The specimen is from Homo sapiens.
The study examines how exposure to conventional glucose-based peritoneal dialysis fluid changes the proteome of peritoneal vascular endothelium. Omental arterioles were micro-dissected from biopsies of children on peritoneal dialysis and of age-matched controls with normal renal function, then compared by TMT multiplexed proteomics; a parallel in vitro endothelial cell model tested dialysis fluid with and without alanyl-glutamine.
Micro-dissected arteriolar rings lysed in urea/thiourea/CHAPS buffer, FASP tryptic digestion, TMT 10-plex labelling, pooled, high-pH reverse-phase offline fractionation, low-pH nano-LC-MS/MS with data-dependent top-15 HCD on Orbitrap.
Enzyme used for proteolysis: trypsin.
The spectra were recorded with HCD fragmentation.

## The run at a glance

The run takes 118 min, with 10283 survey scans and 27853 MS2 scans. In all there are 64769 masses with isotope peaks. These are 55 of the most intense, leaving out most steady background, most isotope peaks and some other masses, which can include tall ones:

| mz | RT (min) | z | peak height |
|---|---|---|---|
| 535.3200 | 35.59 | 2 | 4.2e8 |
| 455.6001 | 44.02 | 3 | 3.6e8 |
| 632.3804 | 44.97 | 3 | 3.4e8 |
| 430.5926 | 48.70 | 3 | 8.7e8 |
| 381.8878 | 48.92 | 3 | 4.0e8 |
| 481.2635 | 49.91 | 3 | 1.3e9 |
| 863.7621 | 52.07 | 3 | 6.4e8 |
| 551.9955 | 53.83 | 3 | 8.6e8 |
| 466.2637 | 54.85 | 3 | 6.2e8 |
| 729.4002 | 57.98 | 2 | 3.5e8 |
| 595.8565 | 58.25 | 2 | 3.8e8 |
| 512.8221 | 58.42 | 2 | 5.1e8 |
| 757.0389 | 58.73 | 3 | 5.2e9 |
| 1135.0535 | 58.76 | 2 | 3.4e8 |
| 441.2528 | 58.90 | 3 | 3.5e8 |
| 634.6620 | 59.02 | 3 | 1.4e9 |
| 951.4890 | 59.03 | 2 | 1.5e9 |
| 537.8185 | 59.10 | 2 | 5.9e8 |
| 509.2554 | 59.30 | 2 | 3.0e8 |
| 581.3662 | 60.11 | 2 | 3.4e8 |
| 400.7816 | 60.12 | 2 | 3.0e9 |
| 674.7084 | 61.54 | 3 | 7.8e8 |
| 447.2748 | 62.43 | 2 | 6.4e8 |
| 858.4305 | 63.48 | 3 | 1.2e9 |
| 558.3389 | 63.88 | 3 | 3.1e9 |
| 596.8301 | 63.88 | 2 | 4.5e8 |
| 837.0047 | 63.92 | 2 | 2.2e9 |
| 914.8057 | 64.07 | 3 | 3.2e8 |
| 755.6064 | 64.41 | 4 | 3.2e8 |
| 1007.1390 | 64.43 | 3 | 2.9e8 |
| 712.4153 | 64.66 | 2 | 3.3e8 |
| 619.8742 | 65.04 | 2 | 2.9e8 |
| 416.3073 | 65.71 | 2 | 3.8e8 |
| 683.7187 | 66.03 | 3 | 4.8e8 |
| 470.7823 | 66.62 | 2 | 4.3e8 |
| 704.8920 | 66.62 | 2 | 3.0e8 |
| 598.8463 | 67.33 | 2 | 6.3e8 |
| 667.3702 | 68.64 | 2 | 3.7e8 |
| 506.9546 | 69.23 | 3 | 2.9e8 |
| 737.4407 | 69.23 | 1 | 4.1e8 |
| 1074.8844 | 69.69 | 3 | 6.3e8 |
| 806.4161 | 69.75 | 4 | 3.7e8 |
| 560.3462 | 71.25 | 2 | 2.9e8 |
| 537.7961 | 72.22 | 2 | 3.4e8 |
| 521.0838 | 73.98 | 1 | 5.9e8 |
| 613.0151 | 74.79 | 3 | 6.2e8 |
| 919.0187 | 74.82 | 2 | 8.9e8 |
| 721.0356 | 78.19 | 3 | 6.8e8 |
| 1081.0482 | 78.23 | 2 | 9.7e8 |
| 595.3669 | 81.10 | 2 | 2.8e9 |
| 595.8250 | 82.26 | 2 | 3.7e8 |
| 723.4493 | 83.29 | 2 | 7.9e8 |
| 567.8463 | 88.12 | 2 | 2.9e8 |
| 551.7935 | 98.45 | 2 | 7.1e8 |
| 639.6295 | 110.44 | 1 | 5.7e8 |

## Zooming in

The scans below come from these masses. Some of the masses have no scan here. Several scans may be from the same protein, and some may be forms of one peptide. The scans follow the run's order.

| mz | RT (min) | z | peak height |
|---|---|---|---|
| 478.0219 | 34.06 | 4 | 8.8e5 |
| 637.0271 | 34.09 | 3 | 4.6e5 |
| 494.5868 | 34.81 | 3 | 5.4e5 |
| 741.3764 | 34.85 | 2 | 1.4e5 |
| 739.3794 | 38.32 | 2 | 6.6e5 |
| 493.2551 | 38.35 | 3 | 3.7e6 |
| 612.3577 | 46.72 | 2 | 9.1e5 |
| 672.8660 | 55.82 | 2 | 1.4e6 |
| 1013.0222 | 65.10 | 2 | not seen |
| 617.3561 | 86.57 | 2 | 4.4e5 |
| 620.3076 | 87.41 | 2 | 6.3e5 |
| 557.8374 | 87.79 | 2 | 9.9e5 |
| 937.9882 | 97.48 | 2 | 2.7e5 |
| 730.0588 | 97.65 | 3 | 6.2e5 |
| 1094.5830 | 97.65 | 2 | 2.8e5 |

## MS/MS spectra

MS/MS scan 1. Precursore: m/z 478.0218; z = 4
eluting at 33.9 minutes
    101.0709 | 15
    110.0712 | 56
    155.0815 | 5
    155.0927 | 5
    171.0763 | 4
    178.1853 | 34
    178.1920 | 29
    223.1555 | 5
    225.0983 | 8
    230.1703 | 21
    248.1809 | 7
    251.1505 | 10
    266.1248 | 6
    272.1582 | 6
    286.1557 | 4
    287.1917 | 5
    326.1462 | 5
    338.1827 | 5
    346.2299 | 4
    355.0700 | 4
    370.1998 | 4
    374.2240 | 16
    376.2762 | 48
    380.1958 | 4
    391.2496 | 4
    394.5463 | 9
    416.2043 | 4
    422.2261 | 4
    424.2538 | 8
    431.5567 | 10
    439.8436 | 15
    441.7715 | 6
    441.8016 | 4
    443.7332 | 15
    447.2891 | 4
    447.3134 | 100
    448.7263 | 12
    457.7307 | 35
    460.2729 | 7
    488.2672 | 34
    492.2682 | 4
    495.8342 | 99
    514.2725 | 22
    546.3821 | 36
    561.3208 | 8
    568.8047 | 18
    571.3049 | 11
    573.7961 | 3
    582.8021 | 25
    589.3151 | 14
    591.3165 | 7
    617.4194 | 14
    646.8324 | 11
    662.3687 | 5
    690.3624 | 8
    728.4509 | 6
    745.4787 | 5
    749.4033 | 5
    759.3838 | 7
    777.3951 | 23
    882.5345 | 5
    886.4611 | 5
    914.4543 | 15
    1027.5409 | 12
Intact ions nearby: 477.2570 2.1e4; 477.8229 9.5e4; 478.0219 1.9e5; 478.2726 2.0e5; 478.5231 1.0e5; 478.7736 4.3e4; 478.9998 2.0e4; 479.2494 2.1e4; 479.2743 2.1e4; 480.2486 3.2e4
What each peak is:
mz,ion
101.0709,immonium Q
110.0712,immonium H
223.1555,HL-CO internal
225.0983,SH internal
230.1703,cleaved tag
251.1505,HL internal
266.1248,HQ internal
287.1917,b1
326.1462,TSH internal
338.1827,SHL internal
346.2299,a2
374.2240,b2
376.2762,y1
431.5567,b10³⁺
441.7715,y6²⁺
447.3134,y2
448.7263,b7-H2O²⁺
457.7307,b7²⁺
460.2729,a3
488.2672,b3
514.2725,b8²⁺
546.3821,y3
561.3208,a4
571.3049,b4-H2O
573.7961,b9-H2O²⁺
582.8021,b9²⁺
589.3151,b4
617.4194,y4
646.8324,b10²⁺
662.3687,a5
690.3624,b5
728.4509,y5-NH3
745.4787,y5
749.4033,a6
759.3838,b6-H2O
777.3951,b6
882.5345,y6
886.4611,a7
914.4543,b7
1027.5409,b8
Shortlist:
  [+229.1629]-GSNTTSHLHQAVAK[+229.1629] - 0.99

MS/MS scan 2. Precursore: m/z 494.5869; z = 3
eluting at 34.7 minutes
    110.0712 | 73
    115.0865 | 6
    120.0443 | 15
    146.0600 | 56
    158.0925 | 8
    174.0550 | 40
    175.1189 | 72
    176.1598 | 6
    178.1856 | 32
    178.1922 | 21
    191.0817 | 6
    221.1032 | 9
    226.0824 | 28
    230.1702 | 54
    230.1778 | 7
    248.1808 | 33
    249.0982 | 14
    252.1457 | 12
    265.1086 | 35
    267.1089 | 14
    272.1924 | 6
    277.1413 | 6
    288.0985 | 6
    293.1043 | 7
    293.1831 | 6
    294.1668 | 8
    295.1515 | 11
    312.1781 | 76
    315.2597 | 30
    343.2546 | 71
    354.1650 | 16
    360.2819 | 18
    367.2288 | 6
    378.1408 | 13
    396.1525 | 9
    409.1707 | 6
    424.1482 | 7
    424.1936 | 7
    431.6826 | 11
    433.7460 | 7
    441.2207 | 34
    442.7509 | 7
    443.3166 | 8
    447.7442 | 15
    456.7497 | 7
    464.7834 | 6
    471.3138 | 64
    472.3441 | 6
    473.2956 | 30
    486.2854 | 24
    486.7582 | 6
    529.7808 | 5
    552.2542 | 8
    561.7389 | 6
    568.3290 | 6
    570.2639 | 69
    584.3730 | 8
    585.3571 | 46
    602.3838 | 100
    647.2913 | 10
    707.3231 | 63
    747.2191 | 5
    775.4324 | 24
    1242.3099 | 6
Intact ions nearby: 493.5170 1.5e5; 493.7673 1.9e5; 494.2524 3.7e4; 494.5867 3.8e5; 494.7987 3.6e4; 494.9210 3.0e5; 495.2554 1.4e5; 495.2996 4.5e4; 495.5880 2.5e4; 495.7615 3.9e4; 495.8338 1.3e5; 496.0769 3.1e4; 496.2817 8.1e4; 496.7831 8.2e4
What each peak is:
mz,ion
110.0712,immonium H
158.0925,y1-NH3
175.1189,y1
230.1702,cleaved tag
249.0982,HE-H2O internal
267.1089,HE internal
294.1668,y2-H2O
295.1515,y2-NH3
312.1781,y2
315.2597,a1
343.2546,b1
354.1650,y5²⁺
378.1408,HEE-H2O internal
396.1525,HEE internal
424.1936,y3-NH3
441.2207,y3
443.3166,a2
447.7442,b5-H2O²⁺
456.7497,b5²⁺
471.3138,b2
552.2542,y4-H2O
561.7389,y8-NH3²⁺
568.3290,b3-NH3
570.2639,y4
585.3571,b3
707.3231,y5
775.4324,b4
Shortlist:
  [+229.1629]-IQNW[+3.9949]HEEHR - 0.90

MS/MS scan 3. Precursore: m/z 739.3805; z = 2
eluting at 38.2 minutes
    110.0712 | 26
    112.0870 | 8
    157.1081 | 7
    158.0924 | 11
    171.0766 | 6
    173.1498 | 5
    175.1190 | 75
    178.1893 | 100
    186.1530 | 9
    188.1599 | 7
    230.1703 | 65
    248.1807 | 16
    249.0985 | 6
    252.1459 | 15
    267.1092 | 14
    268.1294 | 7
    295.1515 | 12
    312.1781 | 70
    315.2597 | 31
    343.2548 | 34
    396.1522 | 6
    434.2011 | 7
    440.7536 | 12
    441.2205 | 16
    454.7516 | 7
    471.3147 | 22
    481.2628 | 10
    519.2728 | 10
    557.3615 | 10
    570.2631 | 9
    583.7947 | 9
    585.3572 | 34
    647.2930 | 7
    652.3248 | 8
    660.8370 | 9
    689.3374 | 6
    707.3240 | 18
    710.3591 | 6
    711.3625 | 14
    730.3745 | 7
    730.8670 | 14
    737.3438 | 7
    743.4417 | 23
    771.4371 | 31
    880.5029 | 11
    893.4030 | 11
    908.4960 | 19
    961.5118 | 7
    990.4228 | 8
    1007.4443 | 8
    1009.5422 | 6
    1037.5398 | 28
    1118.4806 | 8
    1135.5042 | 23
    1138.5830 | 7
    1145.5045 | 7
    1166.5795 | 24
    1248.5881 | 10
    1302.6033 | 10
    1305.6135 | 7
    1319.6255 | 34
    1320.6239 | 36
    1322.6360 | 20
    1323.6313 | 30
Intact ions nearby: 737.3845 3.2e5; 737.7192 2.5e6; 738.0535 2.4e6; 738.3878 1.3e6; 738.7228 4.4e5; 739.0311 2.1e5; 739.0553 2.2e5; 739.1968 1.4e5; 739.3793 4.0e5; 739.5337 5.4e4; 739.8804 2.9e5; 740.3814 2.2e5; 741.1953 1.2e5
Against scan 2, the neutral mass is about 3.99 Da lighter. The peaks in common include scan 2's b1, b2, b3, y1, y2, y3, y4 and y5. Shifted by that mass, divided by the ion's charge: that scan's b4 to 771.4371, b5²⁺ to 454.7516.
What each peak is:
mz,ion
110.0712,immonium H
112.0870,immonium R-NH3
157.1081,y1-H2O
158.0924,y1-NH3
175.1190,y1
230.1703,cleaved tag
249.0985,HE-H2O internal
267.1092,HE internal
295.1515,y2-NH3
312.1781,y2
315.2597,a1
343.2548,b1
396.1522,HEE internal
441.2205,y3
454.7516,b5²⁺
471.3147,b2
519.2728,b6²⁺
557.3615,a3
570.2631,y4
583.7947,b7²⁺
585.3572,b3
652.3248,b8²⁺
707.3240,y5
730.3745,p-H2O²⁺
730.8670,p-NH3²⁺
743.4417,a4
771.4371,b4
880.5029,a5
893.4030,y6
908.4960,b5
990.4228,y7-NH3
1007.4443,y7
1009.5422,a6
1037.5398,b6
1118.4806,y8-NH3
1135.5042,y8
1138.5830,a7
1166.5795,b7
Shortlist:
  [+229.1629]-IQNWHEEHR - 0.99

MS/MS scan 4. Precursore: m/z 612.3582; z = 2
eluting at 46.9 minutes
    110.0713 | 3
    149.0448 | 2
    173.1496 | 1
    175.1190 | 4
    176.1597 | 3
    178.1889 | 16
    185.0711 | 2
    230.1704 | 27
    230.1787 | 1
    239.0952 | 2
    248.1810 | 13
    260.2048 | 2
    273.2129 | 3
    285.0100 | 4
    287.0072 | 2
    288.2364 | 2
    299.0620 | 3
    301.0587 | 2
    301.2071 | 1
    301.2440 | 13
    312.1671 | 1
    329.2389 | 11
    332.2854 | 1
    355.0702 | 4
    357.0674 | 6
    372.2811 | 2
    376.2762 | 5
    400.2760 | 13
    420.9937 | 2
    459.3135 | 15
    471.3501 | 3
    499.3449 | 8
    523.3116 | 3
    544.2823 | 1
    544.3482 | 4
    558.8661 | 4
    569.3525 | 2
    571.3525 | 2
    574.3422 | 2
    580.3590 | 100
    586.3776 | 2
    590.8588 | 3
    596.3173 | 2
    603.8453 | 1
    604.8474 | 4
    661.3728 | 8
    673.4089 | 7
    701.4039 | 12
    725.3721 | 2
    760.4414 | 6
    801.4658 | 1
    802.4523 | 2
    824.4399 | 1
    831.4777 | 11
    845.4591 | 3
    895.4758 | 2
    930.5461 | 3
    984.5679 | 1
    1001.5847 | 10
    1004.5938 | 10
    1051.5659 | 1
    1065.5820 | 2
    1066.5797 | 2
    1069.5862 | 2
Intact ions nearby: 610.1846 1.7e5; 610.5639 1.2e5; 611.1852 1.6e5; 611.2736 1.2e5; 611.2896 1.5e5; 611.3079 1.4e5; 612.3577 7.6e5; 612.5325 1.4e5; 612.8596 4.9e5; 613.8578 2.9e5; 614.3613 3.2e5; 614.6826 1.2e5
What each peak is:
mz,ion
230.1704,cleaved tag
301.2440,a1
329.2389,b1
372.2811,a2
376.2762,y1
400.2760,b2
459.3135,y2-CH4SO
471.3501,a3
499.3449,b3
523.3116,y2
574.3422,y3-CH4SO
580.3590,p-CH4SO²⁺
586.3776,b4
603.8453,p-NH3²⁺
661.3728,y4-CH4SO
673.4089,a5
701.4039,b5
725.3721,y4
760.4414,y5-CH4SO
824.4399,y5
831.4777,y6-CH4SO
895.4758,y6
Shortlist:
  [+229.1629]-VAVSDM[+15.9949]K[+229.1629] - 0.99

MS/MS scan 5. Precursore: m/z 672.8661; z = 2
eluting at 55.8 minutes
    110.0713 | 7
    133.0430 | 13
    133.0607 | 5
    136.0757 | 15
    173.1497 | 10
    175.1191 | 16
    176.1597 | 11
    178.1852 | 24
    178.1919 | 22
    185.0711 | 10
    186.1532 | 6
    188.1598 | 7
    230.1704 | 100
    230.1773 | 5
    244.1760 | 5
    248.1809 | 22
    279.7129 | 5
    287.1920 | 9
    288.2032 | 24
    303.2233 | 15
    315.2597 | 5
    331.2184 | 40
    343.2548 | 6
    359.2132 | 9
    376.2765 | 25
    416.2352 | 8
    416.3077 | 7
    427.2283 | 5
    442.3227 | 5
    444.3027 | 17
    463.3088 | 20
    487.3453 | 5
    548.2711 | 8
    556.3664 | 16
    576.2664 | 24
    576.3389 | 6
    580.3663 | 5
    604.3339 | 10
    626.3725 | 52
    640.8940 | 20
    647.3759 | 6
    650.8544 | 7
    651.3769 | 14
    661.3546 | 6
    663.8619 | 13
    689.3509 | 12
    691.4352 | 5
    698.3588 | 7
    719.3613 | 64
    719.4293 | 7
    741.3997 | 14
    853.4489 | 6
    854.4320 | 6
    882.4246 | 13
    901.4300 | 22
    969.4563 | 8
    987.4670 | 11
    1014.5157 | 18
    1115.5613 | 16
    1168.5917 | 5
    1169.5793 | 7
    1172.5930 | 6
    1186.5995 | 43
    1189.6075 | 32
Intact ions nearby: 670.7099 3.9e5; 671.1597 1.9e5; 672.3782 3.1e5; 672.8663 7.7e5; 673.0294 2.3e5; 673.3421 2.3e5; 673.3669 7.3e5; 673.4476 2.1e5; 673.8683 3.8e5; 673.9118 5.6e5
What each peak is:
mz,ion
133.0430,immonium C(cam)
136.0757,immonium Y
230.1704,cleaved tag
303.2233,a1
331.2184,b1
376.2765,y1
416.3077,a2
444.3027,b2
463.3088,y2
576.3389,a3
604.3339,b3
626.3725,y3
663.8619,p-H2O²⁺
719.3613,b4
741.3997,y4
854.4320,a5
882.4246,b5
901.4300,y5
969.4563,b6
1014.5157,y6
Shortlist:
  [+229.1629]-TLC[+57.0215]DYSK[+229.1629] - 0.99

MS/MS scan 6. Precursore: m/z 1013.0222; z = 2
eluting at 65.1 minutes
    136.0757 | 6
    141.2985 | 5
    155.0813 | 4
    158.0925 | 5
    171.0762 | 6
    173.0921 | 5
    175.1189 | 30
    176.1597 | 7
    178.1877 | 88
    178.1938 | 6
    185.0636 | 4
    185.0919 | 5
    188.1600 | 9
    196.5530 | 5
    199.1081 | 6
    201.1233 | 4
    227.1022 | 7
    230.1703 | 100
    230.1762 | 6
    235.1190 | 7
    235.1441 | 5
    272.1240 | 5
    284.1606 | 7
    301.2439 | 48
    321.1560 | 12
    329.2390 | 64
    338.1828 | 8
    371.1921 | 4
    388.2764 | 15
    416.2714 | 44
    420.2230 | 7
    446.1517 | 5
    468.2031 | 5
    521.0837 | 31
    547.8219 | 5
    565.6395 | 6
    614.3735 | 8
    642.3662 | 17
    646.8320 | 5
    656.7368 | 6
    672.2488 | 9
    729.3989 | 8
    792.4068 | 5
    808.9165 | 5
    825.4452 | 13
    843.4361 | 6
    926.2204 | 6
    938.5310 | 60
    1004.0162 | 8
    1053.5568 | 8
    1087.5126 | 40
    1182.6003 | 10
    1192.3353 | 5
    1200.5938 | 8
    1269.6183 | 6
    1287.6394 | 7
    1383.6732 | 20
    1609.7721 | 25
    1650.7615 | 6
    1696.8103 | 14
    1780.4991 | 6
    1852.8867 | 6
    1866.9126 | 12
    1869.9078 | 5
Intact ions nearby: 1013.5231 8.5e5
What each peak is:
mz,ion
136.0757,immonium Y
158.0925,y1-NH3
175.1189,y1
185.0919,SP internal
199.1081,PE-CO internal
201.1233,IS internal
227.1022,PE internal
230.1703,cleaved tag
301.2439,a1
321.1560,y2-NH3
329.2390,b1
338.1828,y2
388.2764,a2
416.2714,b2
420.2230,y3-NH3
446.1517,SNED internal
614.3735,a4
642.3662,b4
672.2488,PESNED internal
729.3989,b5
825.4452,y7
843.4361,b6
938.5310,y8
1004.0162,p-H2O²⁺
1053.5568,y9
1087.5126,b8
1182.6003,y10
1200.5938,b9
1269.6183,b10-H2O
1383.6732,y12
1609.7721,y14
1696.8103,y15
Shortlist:
  [+229.1629]-VSPESNEDISTTVVYR - 0.99

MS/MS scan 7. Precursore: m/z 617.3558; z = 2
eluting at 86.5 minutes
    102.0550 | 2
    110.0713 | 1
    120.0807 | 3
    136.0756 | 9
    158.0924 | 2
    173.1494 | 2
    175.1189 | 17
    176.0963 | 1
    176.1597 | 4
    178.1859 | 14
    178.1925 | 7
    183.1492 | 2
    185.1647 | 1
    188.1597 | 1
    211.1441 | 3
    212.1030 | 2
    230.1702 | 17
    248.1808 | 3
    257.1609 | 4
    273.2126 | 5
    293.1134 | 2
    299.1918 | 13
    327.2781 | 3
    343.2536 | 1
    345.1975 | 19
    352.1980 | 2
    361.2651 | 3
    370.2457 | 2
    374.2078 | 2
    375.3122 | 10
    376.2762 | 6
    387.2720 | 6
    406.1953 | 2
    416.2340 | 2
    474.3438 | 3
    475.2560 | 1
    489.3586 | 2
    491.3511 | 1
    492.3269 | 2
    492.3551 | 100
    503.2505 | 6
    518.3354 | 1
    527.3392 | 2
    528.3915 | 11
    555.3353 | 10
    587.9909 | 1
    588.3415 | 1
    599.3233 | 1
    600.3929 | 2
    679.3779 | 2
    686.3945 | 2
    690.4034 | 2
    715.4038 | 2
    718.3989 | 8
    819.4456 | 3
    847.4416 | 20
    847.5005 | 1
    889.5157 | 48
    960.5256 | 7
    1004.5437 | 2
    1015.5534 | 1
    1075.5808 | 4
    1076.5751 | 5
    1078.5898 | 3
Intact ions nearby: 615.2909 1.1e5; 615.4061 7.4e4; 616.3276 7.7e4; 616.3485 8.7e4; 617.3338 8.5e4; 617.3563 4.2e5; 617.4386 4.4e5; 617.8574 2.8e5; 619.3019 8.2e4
What each peak is:
mz,ion
102.0550,immonium E
136.0756,immonium Y
158.0924,y1-NH3
175.1189,y1
230.1702,cleaved tag
257.1609,y2-NH3
345.1975,b1
370.2457,y3-NH3
374.2078,PLY internal
387.2720,y3
406.1953,LYE internal
503.2505,PLYE internal
527.3392,a3
555.3353,b3
679.3779,y5
690.4034,a4
715.4038,PLYEIV internal
718.3989,b4
819.4456,a5
847.4416,b5
889.5157,y7
960.5256,b6
Shortlist:
  [+229.1629]-DPLYEIVR - 0.99

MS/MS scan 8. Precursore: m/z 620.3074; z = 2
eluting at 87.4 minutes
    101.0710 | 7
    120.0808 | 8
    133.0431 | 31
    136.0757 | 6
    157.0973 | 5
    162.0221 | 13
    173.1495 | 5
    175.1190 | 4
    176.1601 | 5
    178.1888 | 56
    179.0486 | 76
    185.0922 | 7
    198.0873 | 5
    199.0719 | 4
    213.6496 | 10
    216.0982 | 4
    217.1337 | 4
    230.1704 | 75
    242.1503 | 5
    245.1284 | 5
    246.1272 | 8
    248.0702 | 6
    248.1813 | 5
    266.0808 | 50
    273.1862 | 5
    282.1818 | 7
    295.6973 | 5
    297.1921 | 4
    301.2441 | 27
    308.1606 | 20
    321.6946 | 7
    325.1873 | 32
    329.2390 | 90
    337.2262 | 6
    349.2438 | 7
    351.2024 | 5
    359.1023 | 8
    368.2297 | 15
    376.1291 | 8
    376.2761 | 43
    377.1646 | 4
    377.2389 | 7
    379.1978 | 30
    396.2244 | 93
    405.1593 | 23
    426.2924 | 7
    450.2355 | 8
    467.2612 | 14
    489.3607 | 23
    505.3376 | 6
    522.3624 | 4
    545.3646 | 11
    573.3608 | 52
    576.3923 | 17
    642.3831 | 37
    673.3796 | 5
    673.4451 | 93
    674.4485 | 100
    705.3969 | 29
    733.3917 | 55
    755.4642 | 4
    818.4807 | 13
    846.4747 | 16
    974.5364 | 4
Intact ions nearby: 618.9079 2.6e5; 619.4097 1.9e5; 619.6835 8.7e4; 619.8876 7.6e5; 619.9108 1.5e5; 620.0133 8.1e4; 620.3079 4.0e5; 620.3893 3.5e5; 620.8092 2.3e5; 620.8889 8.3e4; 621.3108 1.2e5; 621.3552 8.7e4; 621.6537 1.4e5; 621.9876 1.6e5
What each peak is:
mz,ion
101.0710,immonium Q
120.0808,immonium F
133.0431,immonium C(cam)
179.0486,y1
230.1704,cleaved tag
248.0702,y2-H2O
266.0808,y2
301.2441,a1
329.2390,b1
376.1291,y3-H2O
405.1593,PFC[+57.0215] internal
426.2924,b2
545.3646,a3
573.3608,b3
705.3969,a4
733.3917,b4
818.4807,a5
846.4747,b5
974.5364,b6
Shortlist:
  [+229.1629]-VPFC[+57.0215]LQSC[+57.0215] - 0.99

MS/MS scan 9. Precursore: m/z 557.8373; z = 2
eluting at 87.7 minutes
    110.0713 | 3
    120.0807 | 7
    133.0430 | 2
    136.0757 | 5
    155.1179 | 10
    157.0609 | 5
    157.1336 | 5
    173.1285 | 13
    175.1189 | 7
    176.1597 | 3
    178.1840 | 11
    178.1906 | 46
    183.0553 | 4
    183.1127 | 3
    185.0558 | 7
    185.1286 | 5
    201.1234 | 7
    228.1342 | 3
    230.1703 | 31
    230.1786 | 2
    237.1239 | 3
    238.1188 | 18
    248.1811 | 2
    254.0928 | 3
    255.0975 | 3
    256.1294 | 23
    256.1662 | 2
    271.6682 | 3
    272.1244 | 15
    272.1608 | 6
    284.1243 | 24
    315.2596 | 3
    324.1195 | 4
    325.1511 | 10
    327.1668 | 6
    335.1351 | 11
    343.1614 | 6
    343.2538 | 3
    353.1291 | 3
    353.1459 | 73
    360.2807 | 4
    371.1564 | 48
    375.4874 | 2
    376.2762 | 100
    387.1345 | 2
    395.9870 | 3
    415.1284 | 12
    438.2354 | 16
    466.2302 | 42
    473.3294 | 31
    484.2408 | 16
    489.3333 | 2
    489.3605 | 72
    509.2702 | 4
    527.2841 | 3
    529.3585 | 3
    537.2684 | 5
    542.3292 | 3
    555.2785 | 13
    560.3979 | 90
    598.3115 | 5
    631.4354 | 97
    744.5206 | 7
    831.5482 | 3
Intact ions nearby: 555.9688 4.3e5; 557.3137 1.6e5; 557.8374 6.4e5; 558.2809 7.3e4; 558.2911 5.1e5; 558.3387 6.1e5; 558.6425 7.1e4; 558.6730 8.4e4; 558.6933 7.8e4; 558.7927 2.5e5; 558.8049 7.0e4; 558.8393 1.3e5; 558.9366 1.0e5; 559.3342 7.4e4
What each peak is: none
Shortlist: none found

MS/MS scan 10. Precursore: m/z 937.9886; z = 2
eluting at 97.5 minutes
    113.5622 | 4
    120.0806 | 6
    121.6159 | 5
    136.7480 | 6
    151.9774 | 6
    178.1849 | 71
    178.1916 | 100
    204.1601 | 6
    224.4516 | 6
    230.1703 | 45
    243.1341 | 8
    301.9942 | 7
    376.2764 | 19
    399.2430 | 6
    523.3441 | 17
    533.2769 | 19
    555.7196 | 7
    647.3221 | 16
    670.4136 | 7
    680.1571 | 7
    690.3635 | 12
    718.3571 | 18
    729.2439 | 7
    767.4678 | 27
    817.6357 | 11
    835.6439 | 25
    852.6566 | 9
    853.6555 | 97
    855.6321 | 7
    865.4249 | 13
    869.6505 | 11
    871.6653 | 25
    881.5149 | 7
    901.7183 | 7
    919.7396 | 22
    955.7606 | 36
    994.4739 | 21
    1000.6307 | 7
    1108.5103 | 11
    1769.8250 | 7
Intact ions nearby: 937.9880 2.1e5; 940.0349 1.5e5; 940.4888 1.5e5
What each peak is:
mz,ion
120.0806,immonium F
230.1703,cleaved tag
376.2764,y1
523.3441,y2
533.2769,b3
647.3221,b4
670.4136,y3
690.3635,a5
718.3571,b5
767.4678,y4
865.4249,b6
881.5149,y5
994.4739,b7
1108.5103,b8
Shortlist:
  [+229.1629]-STDNAFENPFFK[+229.1629] - 0.99

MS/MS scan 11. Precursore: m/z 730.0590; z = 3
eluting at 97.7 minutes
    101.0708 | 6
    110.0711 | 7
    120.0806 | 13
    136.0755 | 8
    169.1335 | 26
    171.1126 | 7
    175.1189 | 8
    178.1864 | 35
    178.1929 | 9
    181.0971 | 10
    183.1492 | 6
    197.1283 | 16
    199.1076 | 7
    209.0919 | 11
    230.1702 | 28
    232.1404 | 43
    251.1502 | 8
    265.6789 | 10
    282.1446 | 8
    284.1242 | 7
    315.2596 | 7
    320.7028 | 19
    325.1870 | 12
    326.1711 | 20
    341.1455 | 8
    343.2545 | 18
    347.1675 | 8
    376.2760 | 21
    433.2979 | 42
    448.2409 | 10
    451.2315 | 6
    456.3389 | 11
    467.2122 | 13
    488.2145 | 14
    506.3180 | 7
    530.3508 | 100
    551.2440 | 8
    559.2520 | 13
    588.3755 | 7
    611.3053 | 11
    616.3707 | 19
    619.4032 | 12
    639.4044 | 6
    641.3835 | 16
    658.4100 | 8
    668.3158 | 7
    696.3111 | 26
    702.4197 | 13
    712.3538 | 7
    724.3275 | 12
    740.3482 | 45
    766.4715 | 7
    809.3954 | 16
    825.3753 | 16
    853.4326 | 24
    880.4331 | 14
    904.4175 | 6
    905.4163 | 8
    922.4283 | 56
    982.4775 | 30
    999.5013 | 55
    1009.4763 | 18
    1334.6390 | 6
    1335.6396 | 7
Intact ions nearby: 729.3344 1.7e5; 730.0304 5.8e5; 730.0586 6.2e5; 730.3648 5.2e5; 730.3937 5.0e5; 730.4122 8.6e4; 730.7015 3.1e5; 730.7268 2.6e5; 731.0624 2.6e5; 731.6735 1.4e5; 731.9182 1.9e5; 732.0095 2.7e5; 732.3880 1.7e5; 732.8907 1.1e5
What each peak is:
mz,ion
101.0708,immonium Q
110.0711,immonium H
120.0806,immonium F
230.1702,cleaved tag
265.6789,y3²⁺
325.1870,PVQ internal
326.1711,PLD internal
341.1455,b3
376.2760,y1
433.2979,y2
451.2315,HLAE internal
488.2145,b4
530.3508,y3
559.2520,b5
641.3835,y4-NH3
658.4100,y4
668.3158,a6
696.3111,b6
809.3954,b7
880.4331,b8
1009.4763,b9
1334.6390,b12
1335.6396,b12 M+1
Shortlist:
  [+42.0106]-SNPFAHLAEPLDPVQPGK[+229.1629] - 0.98

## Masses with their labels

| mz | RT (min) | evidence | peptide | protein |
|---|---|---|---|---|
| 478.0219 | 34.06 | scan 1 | [+229.1629]-GSNTTSHLHQAVAK[+229.1629] | UQCRC2 |
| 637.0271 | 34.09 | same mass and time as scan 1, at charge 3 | [+229.1629]-GSNTTSHLHQAVAK[+229.1629] | UQCRC2 |
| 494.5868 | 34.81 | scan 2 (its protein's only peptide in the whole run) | [+229.1629]-IQNW[+3.9949]HEEHR | RDX (rests on one peptide) |
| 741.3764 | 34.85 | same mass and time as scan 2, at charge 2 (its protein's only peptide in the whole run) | [+229.1629]-IQNW[+3.9949]HEEHR | RDX (rests on one peptide) |
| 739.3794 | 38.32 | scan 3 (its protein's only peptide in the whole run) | [+229.1629]-IQNWHEEHR | RDX (rests on one peptide) |
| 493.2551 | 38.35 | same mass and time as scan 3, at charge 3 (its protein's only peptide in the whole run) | [+229.1629]-IQNWHEEHR | RDX (rests on one peptide) |
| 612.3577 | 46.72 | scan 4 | [+229.1629]-VAVSDM[+15.9949]K[+229.1629] | ACO1 |
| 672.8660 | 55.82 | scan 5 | [+229.1629]-TLC[+57.0215]DYSK[+229.1629] | PRMT5 |
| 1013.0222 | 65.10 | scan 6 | [+229.1629]-VSPESNEDISTTVVYR | GLS |
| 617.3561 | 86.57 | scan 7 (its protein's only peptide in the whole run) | [+229.1629]-DPLYEIVR | ADNP (rests on one peptide) |
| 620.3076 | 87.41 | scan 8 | [+229.1629]-VPFC[+57.0215]LQSC[+57.0215] | GLS (or a close relative) |
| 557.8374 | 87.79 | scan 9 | no label | - |
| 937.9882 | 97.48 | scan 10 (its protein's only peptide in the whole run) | [+229.1629]-STDNAFENPFFK[+229.1629] | DAB2 (rests on one peptide) |
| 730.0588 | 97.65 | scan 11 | [+42.0106]-SNPFAHLAEPLDPVQPGK[+229.1629] | ACO1 |
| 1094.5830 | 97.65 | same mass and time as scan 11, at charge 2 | [+42.0106]-SNPFAHLAEPLDPVQPGK[+229.1629] | ACO1 |

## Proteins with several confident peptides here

- Scans 4 and 11: 2 peptides of Cytoplasmic aconitate hydratase (ACO1, P21399). These scans cover residues 2-19 and 380-386 of its 889 residues.
- Scans 6 and 8: 2 peptides of Isoform 3 of Glutaminase kidney isoform, mitochondrial (GLS, O94925-3). These scans cover residues 280-287 and 575-590 of its 598 residues. 1 of the peptides could also come from a close relative.